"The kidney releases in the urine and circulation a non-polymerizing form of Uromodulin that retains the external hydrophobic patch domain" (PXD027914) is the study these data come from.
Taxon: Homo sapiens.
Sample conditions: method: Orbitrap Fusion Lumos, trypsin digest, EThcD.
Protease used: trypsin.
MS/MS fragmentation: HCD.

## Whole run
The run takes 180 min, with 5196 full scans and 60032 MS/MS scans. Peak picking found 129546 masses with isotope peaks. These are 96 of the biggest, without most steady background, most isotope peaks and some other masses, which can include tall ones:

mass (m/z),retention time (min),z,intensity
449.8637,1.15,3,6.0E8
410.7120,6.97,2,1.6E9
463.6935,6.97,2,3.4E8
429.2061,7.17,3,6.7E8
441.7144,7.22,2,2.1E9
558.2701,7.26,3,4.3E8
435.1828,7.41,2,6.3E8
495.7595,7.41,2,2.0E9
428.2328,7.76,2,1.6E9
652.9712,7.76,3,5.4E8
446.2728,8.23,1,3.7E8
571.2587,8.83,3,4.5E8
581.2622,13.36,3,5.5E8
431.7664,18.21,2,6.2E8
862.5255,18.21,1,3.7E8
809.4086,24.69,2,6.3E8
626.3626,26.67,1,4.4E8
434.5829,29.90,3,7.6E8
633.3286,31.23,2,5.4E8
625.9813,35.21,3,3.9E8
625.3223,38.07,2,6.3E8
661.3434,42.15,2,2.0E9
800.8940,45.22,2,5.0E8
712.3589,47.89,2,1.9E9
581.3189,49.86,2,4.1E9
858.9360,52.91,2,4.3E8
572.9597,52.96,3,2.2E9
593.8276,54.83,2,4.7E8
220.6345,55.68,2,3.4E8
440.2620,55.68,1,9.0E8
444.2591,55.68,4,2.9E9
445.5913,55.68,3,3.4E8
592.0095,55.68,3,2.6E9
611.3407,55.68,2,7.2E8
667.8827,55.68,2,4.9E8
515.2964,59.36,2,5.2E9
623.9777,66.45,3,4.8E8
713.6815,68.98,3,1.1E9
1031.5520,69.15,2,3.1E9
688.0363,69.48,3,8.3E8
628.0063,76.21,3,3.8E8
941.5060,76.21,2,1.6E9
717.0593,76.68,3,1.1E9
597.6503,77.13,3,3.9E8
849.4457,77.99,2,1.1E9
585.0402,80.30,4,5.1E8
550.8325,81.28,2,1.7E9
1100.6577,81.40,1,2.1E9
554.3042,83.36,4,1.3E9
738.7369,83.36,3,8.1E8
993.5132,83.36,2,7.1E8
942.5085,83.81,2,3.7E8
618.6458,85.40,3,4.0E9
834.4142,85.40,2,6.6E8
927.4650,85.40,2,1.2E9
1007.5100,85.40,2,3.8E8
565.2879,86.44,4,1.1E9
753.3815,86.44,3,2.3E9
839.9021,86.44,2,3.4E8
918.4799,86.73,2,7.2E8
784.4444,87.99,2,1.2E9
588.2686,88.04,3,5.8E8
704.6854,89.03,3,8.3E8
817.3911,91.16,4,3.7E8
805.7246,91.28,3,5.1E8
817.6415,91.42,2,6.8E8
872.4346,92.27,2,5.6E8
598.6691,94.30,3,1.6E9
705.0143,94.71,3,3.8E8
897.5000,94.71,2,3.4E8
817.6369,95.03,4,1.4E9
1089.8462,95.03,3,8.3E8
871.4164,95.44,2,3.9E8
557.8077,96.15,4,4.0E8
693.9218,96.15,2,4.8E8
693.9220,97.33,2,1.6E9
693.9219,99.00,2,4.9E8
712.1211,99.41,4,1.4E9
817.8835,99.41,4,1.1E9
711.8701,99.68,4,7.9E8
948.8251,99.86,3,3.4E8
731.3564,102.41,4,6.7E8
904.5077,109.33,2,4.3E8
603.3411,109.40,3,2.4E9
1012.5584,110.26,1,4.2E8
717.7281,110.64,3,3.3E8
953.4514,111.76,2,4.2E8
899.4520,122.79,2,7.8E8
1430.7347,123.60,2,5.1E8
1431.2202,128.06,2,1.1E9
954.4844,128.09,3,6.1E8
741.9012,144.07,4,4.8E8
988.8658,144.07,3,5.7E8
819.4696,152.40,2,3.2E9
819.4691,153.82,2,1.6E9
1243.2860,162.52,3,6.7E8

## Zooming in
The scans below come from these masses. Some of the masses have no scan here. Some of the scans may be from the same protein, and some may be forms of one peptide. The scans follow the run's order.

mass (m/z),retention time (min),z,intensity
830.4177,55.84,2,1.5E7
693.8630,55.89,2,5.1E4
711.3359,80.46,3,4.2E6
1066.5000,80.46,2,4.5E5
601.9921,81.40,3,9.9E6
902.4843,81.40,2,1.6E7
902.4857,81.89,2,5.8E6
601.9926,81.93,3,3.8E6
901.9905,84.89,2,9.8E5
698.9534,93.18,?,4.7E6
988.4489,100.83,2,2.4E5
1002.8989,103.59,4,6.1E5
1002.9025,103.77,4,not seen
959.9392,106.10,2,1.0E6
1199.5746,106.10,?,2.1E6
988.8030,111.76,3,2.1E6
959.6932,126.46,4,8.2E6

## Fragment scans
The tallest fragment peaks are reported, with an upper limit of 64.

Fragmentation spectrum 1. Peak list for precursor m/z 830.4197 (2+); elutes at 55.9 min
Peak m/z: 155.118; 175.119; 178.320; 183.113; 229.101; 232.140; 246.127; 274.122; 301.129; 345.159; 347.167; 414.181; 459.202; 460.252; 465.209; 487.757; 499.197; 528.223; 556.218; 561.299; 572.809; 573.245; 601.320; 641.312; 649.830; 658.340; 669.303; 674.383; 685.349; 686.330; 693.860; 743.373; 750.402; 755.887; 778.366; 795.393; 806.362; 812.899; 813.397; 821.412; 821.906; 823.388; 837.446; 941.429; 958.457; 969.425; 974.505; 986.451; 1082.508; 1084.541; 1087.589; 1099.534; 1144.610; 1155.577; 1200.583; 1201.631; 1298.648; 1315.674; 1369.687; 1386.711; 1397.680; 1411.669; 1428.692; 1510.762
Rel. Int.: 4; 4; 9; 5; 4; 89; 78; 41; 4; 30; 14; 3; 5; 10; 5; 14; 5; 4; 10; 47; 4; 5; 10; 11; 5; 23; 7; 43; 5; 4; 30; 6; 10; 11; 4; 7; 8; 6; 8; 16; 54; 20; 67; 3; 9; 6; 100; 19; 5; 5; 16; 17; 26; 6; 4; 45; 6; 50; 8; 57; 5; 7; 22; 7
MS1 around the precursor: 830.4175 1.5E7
Fragment matches: 175.119: y1 +R | 232.140: y2 +G | 347.167: y3 +D | 460.252: y4 +L | 561.299: y5 +T | 674.383: y6 +I | 837.446: y7 +Y | 974.505: y8 +H | 487.757: y8^2 | 1087.589: y9 +I | 1144.610: y10 +G | 572.809: y10^2 | 1201.631: y11 +G | 601.320: y11^2 | 1315.674: y12 +N | 658.340: y12^2 | 1386.711: y13 +A | 693.860: y13^2 | 750.402: y14^2 +L | 274.122: b2 +C(+57.02)L | 345.159: b3 +A | 459.202: b4 +N | 573.245: b6 +GG | 686.330: b7 +I | 823.388: b8 +H | 986.451: b9 +Y | 1099.534: b10 +I | 1200.583: b11 +T | 1428.692: b13 +LD | 1298.648: y12-NH3 | 649.830: y12-NH3^2 | 1369.687: y13-NH3 | 685.349: y13-NH3^2 | 499.197: b5-NH3 | 556.218: b6-NH3 | 669.303: b7-NH3 | 806.362: b8-NH3 | 969.425: b9-NH3 | 1082.508: b10-NH3 | 1411.669: b13-NH3 | 246.127: a2 | 795.393: a8 | 958.457: a9 | 821.412: prec-H2O^2 | 821.906: prec-NH3^2 | 301.129: int HY
Proposed peptides:
1. C(+57.02)LANGGIHYITLDGR	99%
Protein: IgGFc-binding protein (FCGBP, Q9Y6R7)

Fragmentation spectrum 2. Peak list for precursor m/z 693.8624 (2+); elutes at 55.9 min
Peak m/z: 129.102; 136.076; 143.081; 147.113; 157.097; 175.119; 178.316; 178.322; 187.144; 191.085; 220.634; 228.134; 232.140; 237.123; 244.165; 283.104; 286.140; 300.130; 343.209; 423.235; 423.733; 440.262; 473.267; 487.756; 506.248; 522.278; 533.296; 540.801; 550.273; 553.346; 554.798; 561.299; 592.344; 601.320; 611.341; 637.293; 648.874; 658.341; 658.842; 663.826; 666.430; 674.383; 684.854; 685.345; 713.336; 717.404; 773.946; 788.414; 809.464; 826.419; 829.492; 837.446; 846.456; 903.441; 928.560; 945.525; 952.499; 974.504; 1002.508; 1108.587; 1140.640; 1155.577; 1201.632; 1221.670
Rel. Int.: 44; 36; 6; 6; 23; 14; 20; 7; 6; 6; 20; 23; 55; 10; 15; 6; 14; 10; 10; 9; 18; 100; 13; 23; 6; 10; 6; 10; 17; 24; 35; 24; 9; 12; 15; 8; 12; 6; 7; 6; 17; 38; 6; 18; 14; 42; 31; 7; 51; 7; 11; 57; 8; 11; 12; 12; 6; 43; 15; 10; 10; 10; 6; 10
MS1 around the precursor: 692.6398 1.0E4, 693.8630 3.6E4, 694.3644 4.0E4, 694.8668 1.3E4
Relative to scan 1, this peptide measures about 273.11 Da lighter. Recurring here: that scan's y5, y6, y7, y8, y8^2, y11, y11^2 and y12^2. Shifted by that mass: that scan's b6 to 300.130 (b4 here), b8 to 550.273 (b6 here), b9 to 713.336 (b7 here), b10 to 826.419 (b8 here), b13 to 1155.577 (b11 here).
Fragment matches: 175.119: y1 +R | 232.140: y2 +G | 561.299: y5 +TLD | 674.383: y6 +I | 837.446: y7 +Y | 974.504: y8 +H | 487.756: y8^2 | 1201.632: y11 +GGI | 601.320: y11^2 | 658.341: y12^2 +N | 300.130: b4 | 550.273: b6 +IH | 713.336: b7 +Y | 826.419: b8 +I | 1155.577: b11 +TLD | 283.104: b4-NH3 | 522.278: a6 | 684.854: prec-H2O^2 | 685.345: prec-NH3^2 | 228.134: int GGI | 286.140: int LDG | 136.076: imm. Y | 658.842: y12^2 13C
Proposed peptides:
1. ANGGIHYITLDGR	99%
Protein: IgGFc-binding protein (FCGBP, Q9Y6R7)

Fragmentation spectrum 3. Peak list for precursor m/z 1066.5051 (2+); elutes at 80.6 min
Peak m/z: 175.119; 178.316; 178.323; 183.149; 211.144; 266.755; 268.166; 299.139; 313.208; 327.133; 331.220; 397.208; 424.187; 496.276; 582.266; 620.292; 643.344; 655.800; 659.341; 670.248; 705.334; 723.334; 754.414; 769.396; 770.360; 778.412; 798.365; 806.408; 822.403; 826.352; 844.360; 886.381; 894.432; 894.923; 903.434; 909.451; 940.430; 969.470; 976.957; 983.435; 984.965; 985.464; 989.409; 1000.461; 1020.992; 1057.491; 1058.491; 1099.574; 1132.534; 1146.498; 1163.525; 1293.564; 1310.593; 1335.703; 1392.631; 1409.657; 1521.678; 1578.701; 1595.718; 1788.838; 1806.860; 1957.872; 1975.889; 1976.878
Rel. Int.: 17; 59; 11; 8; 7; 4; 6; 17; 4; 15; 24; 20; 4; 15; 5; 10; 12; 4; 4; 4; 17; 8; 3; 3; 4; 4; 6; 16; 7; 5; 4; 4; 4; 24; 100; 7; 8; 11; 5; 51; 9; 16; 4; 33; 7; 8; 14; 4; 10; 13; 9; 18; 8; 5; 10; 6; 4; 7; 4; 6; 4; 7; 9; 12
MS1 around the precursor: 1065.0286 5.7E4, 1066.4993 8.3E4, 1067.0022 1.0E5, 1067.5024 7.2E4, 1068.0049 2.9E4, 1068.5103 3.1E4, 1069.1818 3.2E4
Fragment matches: 175.119: y1 +R | 331.220: y2 +R | 620.292: y4 +C(+57.02)E | 1000.461: y8 | 1163.525: y9 +Y | 582.266: y9^2 | 1310.593: y10 +F | 655.800: y10^2 | 1409.657: y11 +V | 705.334: y11^2 | 1595.718: y13 +GE | 798.365: y13^2 | 903.434: y15^2 +PL | 984.965: y16^2 +Y | 327.133: b2 +YY | 424.187: b3 +P | 723.334: b6 +LGE | 822.403: b7 +V | 969.470: b8 +F | 1132.534: b9 +Y | 1957.872: b16 | 313.208: y2-H2O | 886.381: y7-NH3 | 983.435: y8-NH3 | 1146.498: y9-NH3 | 1293.564: y10-NH3 | 1392.631: y11-NH3 | 1521.678: y12-NH3 | 1578.701: y13-NH3 | 1788.838: y15-NH3 | 894.432: y15-H2O^2 | 894.923: y15-NH3^2 | 299.139: a2 | 1057.491: prec-H2O^2 | 183.149: int PL-CO | 211.144: int PL | 268.166: int PLG | 397.208: int PLGE | 496.276: int PLGEV | 643.344: int PLGEVF | 670.248: int PGPEC(+57.02)E | 985.464: y16^2 13C
Proposed peptides:
1. YYPLGEVFYPGPEC(+57.02)ERR	99%
Protein: IgGFc-binding protein (FCGBP, Q9Y6R7)

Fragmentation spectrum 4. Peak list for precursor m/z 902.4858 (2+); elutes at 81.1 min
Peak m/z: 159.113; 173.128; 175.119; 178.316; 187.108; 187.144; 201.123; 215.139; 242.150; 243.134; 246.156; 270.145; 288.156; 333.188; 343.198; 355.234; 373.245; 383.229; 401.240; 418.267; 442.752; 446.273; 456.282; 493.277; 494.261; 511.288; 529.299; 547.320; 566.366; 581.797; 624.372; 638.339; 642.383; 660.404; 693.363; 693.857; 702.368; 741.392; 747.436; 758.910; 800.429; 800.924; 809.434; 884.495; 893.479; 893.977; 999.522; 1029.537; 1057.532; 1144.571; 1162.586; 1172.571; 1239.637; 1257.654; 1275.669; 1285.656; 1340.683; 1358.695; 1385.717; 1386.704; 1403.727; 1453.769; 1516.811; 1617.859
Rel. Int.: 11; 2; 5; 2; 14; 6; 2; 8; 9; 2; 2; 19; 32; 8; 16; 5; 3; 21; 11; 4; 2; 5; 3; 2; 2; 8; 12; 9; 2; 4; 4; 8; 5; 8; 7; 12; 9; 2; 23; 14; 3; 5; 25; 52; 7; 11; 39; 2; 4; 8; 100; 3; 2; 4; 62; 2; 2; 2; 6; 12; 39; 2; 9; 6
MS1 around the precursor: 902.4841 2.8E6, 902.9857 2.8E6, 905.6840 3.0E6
Fragment matches: 175.119: y1 +R | 246.156: y2 +A | 333.188: y3 +S | 446.273: y4 +L | 547.320: y5 +T | 660.404: y6 +L | 747.436: y7 +S | 884.495: y8 +H | 442.752: y8^2 | 999.522: y9 +N(+0.98) | 1162.586: y10 +Y | 581.797: y10^2 | 1275.669: y11 +I | 638.339: y11^2 | 1403.727: y12 +Q | 702.368: y12^2 | 1516.811: y13 +L | 758.910: y13^2 | 1617.859: y14 +T | 809.434: y14^2 | 187.108: b2 +SV | 288.156: b3 +T | 401.240: b4 +L | 529.299: b5 +Q | 642.383: b6 +I | 1057.532: b9 +YN(+0.98)H | 1144.571: b10 +S | 1257.654: b11 +L | 1358.695: b12 +T | 1385.717: y12-H2O | 1386.704: y12-NH3 | 693.363: y12-H2O^2 | 693.857: y12-NH3^2 | 800.429: y14-H2O^2 | 800.924: y14-NH3^2 | 270.145: b3-H2O | 383.229: b4-H2O | 511.288: b5-H2O | 624.372: b6-H2O | 1239.637: b11-H2O | 1340.683: b12-H2O | 1453.769: b13-H2O | 159.113: a2 | 373.245: a4 | 1029.537: a9 | 893.479: prec-H2O^2 | 893.977: prec-NH3^2 | 173.128: int VT-CO | 187.144: int TL-CO | 201.123: int VT | 215.139: int TL | 242.150: int LQ | 343.198: int TLQ | 355.234: int LQI | 456.282: int TLQI
Proposed peptides:
1. SVTLQIYN(+0.98)HSLTLSAR	99%
Protein: IgGFc-binding protein (FCGBP, Q9Y6R7)

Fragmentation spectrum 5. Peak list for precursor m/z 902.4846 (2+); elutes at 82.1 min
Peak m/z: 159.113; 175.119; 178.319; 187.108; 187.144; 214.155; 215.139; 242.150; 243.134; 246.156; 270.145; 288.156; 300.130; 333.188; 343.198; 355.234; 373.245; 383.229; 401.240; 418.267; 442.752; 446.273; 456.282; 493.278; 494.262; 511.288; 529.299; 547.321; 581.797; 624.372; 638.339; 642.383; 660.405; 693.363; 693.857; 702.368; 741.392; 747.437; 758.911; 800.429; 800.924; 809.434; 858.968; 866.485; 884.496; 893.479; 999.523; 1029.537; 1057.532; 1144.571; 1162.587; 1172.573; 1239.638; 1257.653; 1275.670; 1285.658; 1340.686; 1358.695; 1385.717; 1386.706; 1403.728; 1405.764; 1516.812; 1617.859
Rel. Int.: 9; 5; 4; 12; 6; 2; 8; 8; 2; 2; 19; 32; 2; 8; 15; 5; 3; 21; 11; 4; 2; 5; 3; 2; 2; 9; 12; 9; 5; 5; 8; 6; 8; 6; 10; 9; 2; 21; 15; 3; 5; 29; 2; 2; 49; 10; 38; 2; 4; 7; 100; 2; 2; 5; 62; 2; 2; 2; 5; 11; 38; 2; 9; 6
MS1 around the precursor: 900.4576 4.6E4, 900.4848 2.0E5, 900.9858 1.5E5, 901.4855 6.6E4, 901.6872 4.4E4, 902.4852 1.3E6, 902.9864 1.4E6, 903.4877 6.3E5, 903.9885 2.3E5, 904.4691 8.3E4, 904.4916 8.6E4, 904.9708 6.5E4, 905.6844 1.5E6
Same precursor as scan 4. Shared peaks include that scan's y11, y11^2, y12, y12^2, y13, y13^2, y14 and y14^2.
Fragment matches: 175.119: y1 +R | 246.156: y2 +A | 333.188: y3 +S | 446.273: y4 +L | 547.321: y5 +T | 660.405: y6 +L | 747.437: y7 +S | 884.496: y8 +H | 442.752: y8^2 | 999.523: y9 +N(+0.98) | 1162.587: y10 +Y | 581.797: y10^2 | 1275.670: y11 +I | 638.339: y11^2 | 1403.728: y12 +Q | 702.368: y12^2 | 1516.812: y13 +L | 758.911: y13^2 | 1617.859: y14 +T | 809.434: y14^2 | 858.968: y15^2 +V | 187.108: b2 +SV | 288.156: b3 +T | 401.240: b4 +L | 529.299: b5 +Q | 642.383: b6 +I | 1057.532: b9 +YN(+0.98)H | 1144.571: b10 +S | 1257.653: b11 +L | 1358.695: b12 +T | 866.485: y8-H2O | 1385.717: y12-H2O | 1386.706: y12-NH3 | 693.363: y12-H2O^2 | 693.857: y12-NH3^2 | 800.429: y14-H2O^2 | 800.924: y14-NH3^2 | 270.145: b3-H2O | 383.229: b4-H2O | 511.288: b5-H2O | 624.372: b6-H2O | 1239.638: b11-H2O | 1340.686: b12-H2O | 159.113: a2 | 373.245: a4 | 1029.537: a9 | 893.479: prec-H2O^2 | 187.144: int TL-CO | 214.155: int LQ-CO | 215.139: int TL | 242.150: int LQ | 343.198: int TLQ | 355.234: int LQI | 456.282: int TLQI
Proposed peptides:
1. SVTLQIYN(+0.98)HSLTLSAR	99%
Protein: IgGFc-binding protein (FCGBP, Q9Y6R7)

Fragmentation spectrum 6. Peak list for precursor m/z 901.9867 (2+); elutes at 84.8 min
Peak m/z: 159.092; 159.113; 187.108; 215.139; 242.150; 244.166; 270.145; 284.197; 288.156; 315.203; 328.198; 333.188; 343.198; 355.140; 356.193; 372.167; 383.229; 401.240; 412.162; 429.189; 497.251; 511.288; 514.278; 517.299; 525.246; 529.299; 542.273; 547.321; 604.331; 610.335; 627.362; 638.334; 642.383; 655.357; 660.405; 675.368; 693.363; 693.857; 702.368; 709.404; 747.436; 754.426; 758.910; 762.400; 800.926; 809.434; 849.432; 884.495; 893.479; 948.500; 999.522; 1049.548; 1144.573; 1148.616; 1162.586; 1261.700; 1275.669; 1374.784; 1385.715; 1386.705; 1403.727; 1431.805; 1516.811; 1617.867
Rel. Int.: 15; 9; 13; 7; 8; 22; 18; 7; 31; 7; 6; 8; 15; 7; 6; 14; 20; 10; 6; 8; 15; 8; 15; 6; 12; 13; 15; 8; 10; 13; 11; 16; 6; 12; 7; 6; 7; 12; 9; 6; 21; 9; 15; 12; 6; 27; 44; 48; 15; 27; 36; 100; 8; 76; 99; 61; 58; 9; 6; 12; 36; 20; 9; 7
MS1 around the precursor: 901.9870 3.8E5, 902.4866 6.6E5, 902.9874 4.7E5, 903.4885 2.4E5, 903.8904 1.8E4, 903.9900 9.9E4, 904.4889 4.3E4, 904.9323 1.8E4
Compared with scan 5, the neutral mass is about 1.00 Da lighter. Recurring here: scan 5's b4, b5, b6, y3, y5, y6, y7 and y8.
Fragment matches: 333.188: y3 +SAR | 547.321: y5 +TL | 660.405: y6 +L | 747.436: y7 +S | 884.495: y8 +H | 187.108: b2 +SV | 288.156: b3 +T | 401.240: b4 +L | 529.299: b5 +Q | 642.383: b6 +I | 1144.573: y10-NH3 | 1385.715: y12-NH3 | 693.363: y12-NH3^2 | 270.145: b3-H2O | 383.229: b4-H2O | 511.288: b5-H2O | 159.113: a2 | 893.479: prec-NH3^2 | 343.198: int TLQ
Proposed peptides:
1. SVTLQIYNHSLTLSAR	90%
Protein: IgGFc-binding protein (FCGBP, Q9Y6R7)

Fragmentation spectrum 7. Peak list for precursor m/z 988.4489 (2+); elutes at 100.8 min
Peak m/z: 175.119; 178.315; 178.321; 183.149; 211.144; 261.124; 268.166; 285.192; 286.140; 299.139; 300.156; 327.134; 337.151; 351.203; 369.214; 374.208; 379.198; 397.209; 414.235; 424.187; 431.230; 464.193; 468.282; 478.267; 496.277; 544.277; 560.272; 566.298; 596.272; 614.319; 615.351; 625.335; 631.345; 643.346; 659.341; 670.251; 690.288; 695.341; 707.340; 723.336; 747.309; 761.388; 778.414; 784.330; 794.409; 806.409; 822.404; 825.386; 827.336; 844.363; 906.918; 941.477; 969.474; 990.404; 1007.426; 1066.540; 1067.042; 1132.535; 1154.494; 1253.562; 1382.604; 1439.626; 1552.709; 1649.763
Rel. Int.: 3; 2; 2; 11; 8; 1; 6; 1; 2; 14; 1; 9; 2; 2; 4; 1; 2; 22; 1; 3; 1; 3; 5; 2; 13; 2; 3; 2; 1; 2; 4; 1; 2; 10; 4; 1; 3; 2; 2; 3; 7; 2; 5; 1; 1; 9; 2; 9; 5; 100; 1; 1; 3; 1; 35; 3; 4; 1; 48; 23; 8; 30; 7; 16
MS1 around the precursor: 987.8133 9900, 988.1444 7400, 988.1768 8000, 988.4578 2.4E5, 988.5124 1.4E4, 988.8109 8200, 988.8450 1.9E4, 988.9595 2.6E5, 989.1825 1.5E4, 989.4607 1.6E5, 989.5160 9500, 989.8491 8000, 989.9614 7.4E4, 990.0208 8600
Against scan 3, this peptide measures about 156.11 Da lighter. Recurring here: that scan's b2, b3, b6, b7, b8, b9 and y1. Shifted by that mass: that scan's y8 to 844.363 (y7 here), y9 to 1007.426 (y8 here), y10 to 1154.494 (y9 here), y11 to 1253.562 (y10 here), y13 to 1439.626 (y12 here).
Fragment matches: 175.119: y1 +R | 464.193: y3 +C(+57.02)E | 690.288: y5 +PE | 747.309: y6 +G | 844.363: y7 +P | 1007.426: y8 +Y | 1154.494: y9 +F | 1253.562: y10 +V | 1382.604: y11 +E | 1439.626: y12 +G | 1552.709: y13 +L | 1649.763: y14 +P | 825.386: y14^2 | 906.918: y15^2 +Y | 327.134: b2 +YY | 424.187: b3 +P | 723.336: b6 +LGE | 822.404: b7 +V | 969.474: b8 +F | 1132.535: b9 +Y | 827.336: y7-NH3 | 990.404: y8-NH3 | 299.139: a2 | 695.341: a6 | 794.409: a7 | 941.477: a8 | 183.149: int PL-CO | 211.144: int PL | 261.124: int YP | 268.166: int PLG | 286.140: int GEV | 300.156: int LGE | 374.208: int YPL | 397.209: int PLGE | 431.230: int YPLG | 496.277: int PLGEV | 643.346: int PLGEVF | 670.251: int PGPEC(+57.02)E
Proposed peptides:
1. YYPLGEVFYPGPEC(+57.02)ER	99%
Protein: IgGFc-binding protein (FCGBP, Q9Y6R7)

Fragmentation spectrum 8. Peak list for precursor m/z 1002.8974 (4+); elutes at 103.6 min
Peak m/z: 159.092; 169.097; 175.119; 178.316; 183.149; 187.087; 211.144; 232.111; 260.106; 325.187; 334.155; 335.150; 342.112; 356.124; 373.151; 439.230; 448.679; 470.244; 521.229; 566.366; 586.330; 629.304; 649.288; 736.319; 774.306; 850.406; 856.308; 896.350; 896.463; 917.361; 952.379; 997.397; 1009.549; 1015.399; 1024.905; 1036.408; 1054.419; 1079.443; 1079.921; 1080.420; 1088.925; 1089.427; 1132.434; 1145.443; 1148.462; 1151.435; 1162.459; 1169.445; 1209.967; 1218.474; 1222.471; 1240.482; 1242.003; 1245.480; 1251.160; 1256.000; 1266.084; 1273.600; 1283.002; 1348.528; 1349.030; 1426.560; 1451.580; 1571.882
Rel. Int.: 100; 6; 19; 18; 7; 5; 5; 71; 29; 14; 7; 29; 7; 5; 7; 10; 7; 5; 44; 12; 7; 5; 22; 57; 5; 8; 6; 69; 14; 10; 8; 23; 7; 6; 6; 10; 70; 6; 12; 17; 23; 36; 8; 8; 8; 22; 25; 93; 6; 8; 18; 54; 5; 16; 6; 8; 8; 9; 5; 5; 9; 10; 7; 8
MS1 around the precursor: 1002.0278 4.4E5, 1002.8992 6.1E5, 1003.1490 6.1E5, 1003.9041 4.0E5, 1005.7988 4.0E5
Fragment matches: 175.119: y1 +R | 335.150: y2 +C(+57.02) | 521.229: y3 +W | 649.288: y4 +Q | 736.319: y5 +S | 896.350: y6 +C(+57.02) | 448.679: y6^2 | 997.397: y7 +T | 1054.419: y8 +G | 1169.445: y9 +D | 1240.482: y10 +A | 1426.560: y11 +W | 260.106: b2 +C(+57.02)V | 470.244: b4 +PL | 1132.434: b10 | 1218.474: b22^2 | 1036.408: y8-H2O | 1151.435: y9-H2O | 1222.471: y10-H2O | 1015.399: y17-NH3^2 | 1145.443: b21-NH3^2 | 1209.967: b22-NH3^2 | 1283.002: b23-H2O^2 | 232.111: a2 | 183.149: int PL-CO | 211.144: int PL | 325.187: int PLN | 334.155: int FW | 373.151: int WAN(+0.98) | 439.230: int PLNN | 159.092: imm. W
Proposed peptides:
1. C(+57.02)VPLNNGC(+57.02)GC(+57.02)WAN(+0.98)GTYHEAGSEFWADGTC(+57.02)SQWC(+57.02)R	75%
2. C(+57.02)VPLNN(+0.98)GC(+57.02)GC(+57.02)WANGTYHEAGSEFWADGTC(+57.02)SQWC(+57.02)R	10%
Protein: IgGFc-binding protein (FCGBP, Q9Y6R7)

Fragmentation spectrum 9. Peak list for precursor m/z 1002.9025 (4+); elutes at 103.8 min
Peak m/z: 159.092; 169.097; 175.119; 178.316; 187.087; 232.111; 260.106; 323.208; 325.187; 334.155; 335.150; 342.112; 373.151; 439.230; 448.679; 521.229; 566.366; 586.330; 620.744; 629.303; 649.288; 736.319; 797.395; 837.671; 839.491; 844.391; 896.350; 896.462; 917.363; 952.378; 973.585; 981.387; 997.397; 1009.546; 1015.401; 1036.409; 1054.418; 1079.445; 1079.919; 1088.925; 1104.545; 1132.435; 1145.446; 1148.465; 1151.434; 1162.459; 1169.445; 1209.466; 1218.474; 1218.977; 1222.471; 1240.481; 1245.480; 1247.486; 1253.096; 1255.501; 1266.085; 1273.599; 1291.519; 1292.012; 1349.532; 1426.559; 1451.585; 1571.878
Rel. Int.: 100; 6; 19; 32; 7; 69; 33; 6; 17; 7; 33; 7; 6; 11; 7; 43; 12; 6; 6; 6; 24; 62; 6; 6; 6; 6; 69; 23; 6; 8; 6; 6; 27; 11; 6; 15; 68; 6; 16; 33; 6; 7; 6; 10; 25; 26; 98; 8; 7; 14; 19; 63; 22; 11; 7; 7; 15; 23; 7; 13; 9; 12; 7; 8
Fragment matches: 175.119: y1 +R | 335.150: y2 +C(+57.02) | 521.229: y3 +W | 649.288: y4 +Q | 736.319: y5 +S | 896.350: y6 +C(+57.02) | 448.679: y6^2 | 997.397: y7 +T | 1054.418: y8 +G | 1169.445: y9 +D | 1240.481: y10 +A | 620.744: y10^2 | 1426.559: y11 +W | 260.106: b2 +C(+57.02)V | 1132.435: b10 | 981.387: b17^2 | 1291.519: b23^2 | 1036.409: y8-H2O | 1151.434: y9-H2O | 1222.471: y10-H2O | 1015.401: y17-NH3^2 | 1209.466: b22-NH3^2 | 232.111: a2 | 325.187: int PLN | 334.155: int FW | 373.151: int WAD | 439.230: int PLNN | 159.092: imm. W | 1292.012: b23^2 13C
Proposed peptides:
1. C(+57.02)VPLNNGC(+57.02)GC(+57.02)WANGTYHEAGSEFWADGTC(+57.02)SQWC(+57.02)R selected as M+1	50%
2. C(+57.02)VPLNNGC(+57.02)GC(+57.02)WAN(+0.98)GTYHEAGSEFWADGTC(+57.02)SQWC(+57.02)R	30%
3. C(+57.02)VPLNN(+0.98)GC(+57.02)GC(+57.02)WANGTYHEAGSEFWADGTC(+57.02)SQWC(+57.02)R	5%
A deamidated peptide is hard to tell from a heavier isotope of the unmodified one.
Protein: IgGFc-binding protein (FCGBP, Q9Y6R7)

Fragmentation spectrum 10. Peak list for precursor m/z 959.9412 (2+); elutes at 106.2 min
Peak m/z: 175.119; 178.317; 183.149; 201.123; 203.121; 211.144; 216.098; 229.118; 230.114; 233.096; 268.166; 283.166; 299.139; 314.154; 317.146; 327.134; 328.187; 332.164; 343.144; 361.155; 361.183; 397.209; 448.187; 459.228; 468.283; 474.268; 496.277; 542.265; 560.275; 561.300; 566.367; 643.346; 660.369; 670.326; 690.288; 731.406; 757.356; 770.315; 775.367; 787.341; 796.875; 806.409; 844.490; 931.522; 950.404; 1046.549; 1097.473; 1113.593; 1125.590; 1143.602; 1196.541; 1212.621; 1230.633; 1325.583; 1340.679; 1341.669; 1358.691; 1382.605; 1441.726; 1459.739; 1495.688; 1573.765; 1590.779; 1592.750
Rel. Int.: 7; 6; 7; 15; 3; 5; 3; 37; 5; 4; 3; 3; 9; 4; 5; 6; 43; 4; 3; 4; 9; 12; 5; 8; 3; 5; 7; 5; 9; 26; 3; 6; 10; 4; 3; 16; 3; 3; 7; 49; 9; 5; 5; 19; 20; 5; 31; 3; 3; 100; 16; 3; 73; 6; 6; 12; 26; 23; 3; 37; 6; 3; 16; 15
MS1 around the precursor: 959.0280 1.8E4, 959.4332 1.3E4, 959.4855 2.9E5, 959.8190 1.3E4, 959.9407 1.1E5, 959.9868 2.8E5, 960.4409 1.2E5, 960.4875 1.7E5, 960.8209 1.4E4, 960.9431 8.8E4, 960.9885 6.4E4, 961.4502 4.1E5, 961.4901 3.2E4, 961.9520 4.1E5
Compared with scan 7, the neutral mass is about 57.02 Da lighter. Shared peaks include that scan's b2 and y1. Moved by the same mass: that scan's y6 to 690.288, y7 to 787.341, y8 to 950.404, y9 to 1097.473, y10 to 1196.541.
Fragment matches: 175.119: y1 +R | 690.288: y6 | 787.341: y7 +P | 950.404: y8 +Y | 1097.473: y9 +F | 1196.541: y10 +V | 1325.583: y11 +E | 1382.605: y12 +G | 1495.688: y13 +L | 1592.750: y14 +P | 796.875: y14^2 | 327.134: b2 +YY | 770.315: y7-NH3 | 299.139: a2 | 268.166: int PLG | 397.209: int PLGE | 496.277: int PLGEV | 643.346: int PLGEVF
Proposed peptides:
1. YYPLGEVFYPGPECER	99%
Protein: IgGFc-binding protein (FCGBP, Q9Y6R7)

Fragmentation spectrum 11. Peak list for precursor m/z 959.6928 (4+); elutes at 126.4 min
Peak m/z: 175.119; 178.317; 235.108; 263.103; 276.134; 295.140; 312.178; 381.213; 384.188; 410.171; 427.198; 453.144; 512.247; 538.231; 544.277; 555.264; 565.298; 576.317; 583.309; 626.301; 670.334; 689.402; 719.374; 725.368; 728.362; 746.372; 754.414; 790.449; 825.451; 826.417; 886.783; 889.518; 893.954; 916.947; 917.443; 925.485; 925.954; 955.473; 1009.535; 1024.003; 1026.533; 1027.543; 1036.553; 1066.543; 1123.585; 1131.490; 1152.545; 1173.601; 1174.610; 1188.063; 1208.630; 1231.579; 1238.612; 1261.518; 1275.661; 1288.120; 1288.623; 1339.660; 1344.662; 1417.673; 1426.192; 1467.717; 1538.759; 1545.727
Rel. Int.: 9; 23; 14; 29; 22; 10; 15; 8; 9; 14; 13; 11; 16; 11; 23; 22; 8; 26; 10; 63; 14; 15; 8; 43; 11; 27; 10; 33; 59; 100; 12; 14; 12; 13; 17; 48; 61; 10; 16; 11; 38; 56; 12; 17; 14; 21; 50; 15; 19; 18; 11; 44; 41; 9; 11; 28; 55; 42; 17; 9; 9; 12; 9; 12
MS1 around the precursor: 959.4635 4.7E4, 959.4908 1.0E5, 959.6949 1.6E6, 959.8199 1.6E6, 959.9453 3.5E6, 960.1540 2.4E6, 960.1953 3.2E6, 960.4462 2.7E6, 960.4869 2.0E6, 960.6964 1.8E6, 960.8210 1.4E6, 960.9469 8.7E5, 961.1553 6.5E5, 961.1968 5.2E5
Fragment matches: 175.119: y1 +R | 312.178: y2 +H | 555.264: y4 +NE | 626.301: y5 +A | 725.368: y6 +V | 826.417: y7 +T | 925.485: y8 +V | 1026.533: y9 +T | 1173.601: y10 +F | 1288.623: y11 +N(+0.98) | 1417.673: y12 +E | 1545.727: y14 +GA | 955.473: y18^2 | 1024.003: y19^2 +H | 1152.545: y21^2 +PC(+57.02) | 1188.063: y22^2 +A | 1231.579: y23^2 +S | 1288.120: y24^2 +L | 1344.662: y25^2 +L | 1426.192: y26^2 +Y | 263.103: b2 +FN(+0.98) | 410.171: b3 +F | 538.231: b4 +Q | 1261.518: b10 | 235.108: a2 | 276.134: int FQ | 453.144: int C(+57.02)EY | 565.298: int PPLGAE | 1174.610: y10 13C
Proposed peptides:
1. FN(+0.98)FQGTC(+57.02)EYLLSAPC(+57.02)HGPPLGAEN(+0.98)FTVTVANEHR	98%
Protein: IgGFc-binding protein (FCGBP, Q9Y6R7)

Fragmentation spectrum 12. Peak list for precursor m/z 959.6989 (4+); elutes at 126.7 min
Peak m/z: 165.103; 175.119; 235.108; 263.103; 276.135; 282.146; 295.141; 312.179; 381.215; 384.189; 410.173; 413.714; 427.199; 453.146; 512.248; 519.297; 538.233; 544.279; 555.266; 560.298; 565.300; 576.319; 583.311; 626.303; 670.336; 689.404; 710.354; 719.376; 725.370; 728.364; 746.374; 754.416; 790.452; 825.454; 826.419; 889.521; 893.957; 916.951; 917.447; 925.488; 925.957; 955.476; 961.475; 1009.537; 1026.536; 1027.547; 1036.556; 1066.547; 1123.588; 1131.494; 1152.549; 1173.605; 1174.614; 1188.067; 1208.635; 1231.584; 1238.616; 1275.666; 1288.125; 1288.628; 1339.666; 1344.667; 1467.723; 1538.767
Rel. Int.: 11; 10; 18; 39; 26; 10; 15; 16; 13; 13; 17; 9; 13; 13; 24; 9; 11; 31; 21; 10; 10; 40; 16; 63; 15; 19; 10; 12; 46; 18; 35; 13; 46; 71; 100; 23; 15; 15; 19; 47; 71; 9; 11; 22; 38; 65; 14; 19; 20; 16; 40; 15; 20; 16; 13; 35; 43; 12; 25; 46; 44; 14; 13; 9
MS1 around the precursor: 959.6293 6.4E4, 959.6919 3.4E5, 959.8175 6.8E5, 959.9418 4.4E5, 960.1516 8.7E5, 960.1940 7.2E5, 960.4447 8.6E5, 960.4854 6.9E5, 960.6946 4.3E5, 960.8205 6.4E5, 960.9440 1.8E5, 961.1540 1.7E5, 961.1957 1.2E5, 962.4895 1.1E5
The same precursor as scan 11 and at about the same time. The peaks in common include that scan's y10, y11, y18^2, y21^2, y22^2, y23^2, y24^2 and y25^2.
Fragment matches: 175.119: y1 +R | 312.179: y2 +H | 555.266: y4 +NE | 626.303: y5 +A | 725.370: y6 +V | 826.419: y7 +T | 413.714: y7^2 | 925.488: y8 +V | 1026.536: y9 +T | 1173.605: y10 +F | 1288.628: y11 +N(+0.98) | 955.476: y18^2 | 1152.549: y21^2 +PC(+57.02)H | 1188.067: y22^2 +A | 1231.584: y23^2 +S | 1288.125: y24^2 +L | 1344.667: y25^2 +L | 263.103: b2 +FN(+0.98) | 410.173: b3 +F | 538.233: b4 +Q | 235.108: a2 | 276.135: int FQ | 453.146: int C(+57.02)EY | 565.300: int PPLGAE | 1174.614: y10 13C
Proposed peptides:
1. FN(+0.98)FQGTC(+57.02)EYLLSAPC(+57.02)HGPPLGAEN(+0.98)FTVTVANEHR	85%
Protein: IgGFc-binding protein (FCGBP, Q9Y6R7)

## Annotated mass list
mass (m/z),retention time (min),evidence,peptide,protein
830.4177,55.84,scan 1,C(+57.02)LANGGIHYITLDGR,FCGBP
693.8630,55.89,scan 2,ANGGIHYITLDGR,FCGBP
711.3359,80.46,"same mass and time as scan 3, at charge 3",YYPLGEVFYPGPEC(+57.02)ERR,FCGBP
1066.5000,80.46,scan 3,YYPLGEVFYPGPEC(+57.02)ERR,FCGBP
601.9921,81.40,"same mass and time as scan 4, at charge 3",SVTLQIYN(+0.98)HSLTLSAR,FCGBP
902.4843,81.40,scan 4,SVTLQIYN(+0.98)HSLTLSAR,FCGBP
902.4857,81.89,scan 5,SVTLQIYN(+0.98)HSLTLSAR,FCGBP
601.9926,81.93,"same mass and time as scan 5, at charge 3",SVTLQIYN(+0.98)HSLTLSAR,FCGBP
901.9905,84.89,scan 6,SVTLQIYNHSLTLSAR,FCGBP
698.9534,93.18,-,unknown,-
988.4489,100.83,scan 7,YYPLGEVFYPGPEC(+57.02)ER,FCGBP
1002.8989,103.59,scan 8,C(+57.02)VPLNNGC(+57.02)GC(+57.02)WAN(+0.98)GTYHEAGSEFWADGTC(+57.02)SQWC(+57.02)R (uncertain),FCGBP
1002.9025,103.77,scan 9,C(+57.02)VPLNNGC(+57.02)GC(+57.02)WANGTYHEAGSEFWADGTC(+57.02)SQWC(+57.02)R selected as M+1 (uncertain),FCGBP
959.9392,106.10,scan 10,YYPLGEVFYPGPECER,FCGBP
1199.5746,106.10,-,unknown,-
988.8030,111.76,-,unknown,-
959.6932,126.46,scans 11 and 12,FN(+0.98)FQGTC(+57.02)EYLLSAPC(+57.02)HGPPLGAEN(+0.98)FTVTVANEHR,FCGBP

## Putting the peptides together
- Scans 1, 2, 3, 4, 5, 6, 7, 8, 9, 10, 11 and 12: 7 peptides of IgGFc-binding protein (FCGBP, Q9Y6R7). These scans cover residues 2000-2033, 2088-2121, 2131-2146, 4800-4816 and 4856-4870 of its 5405 residues.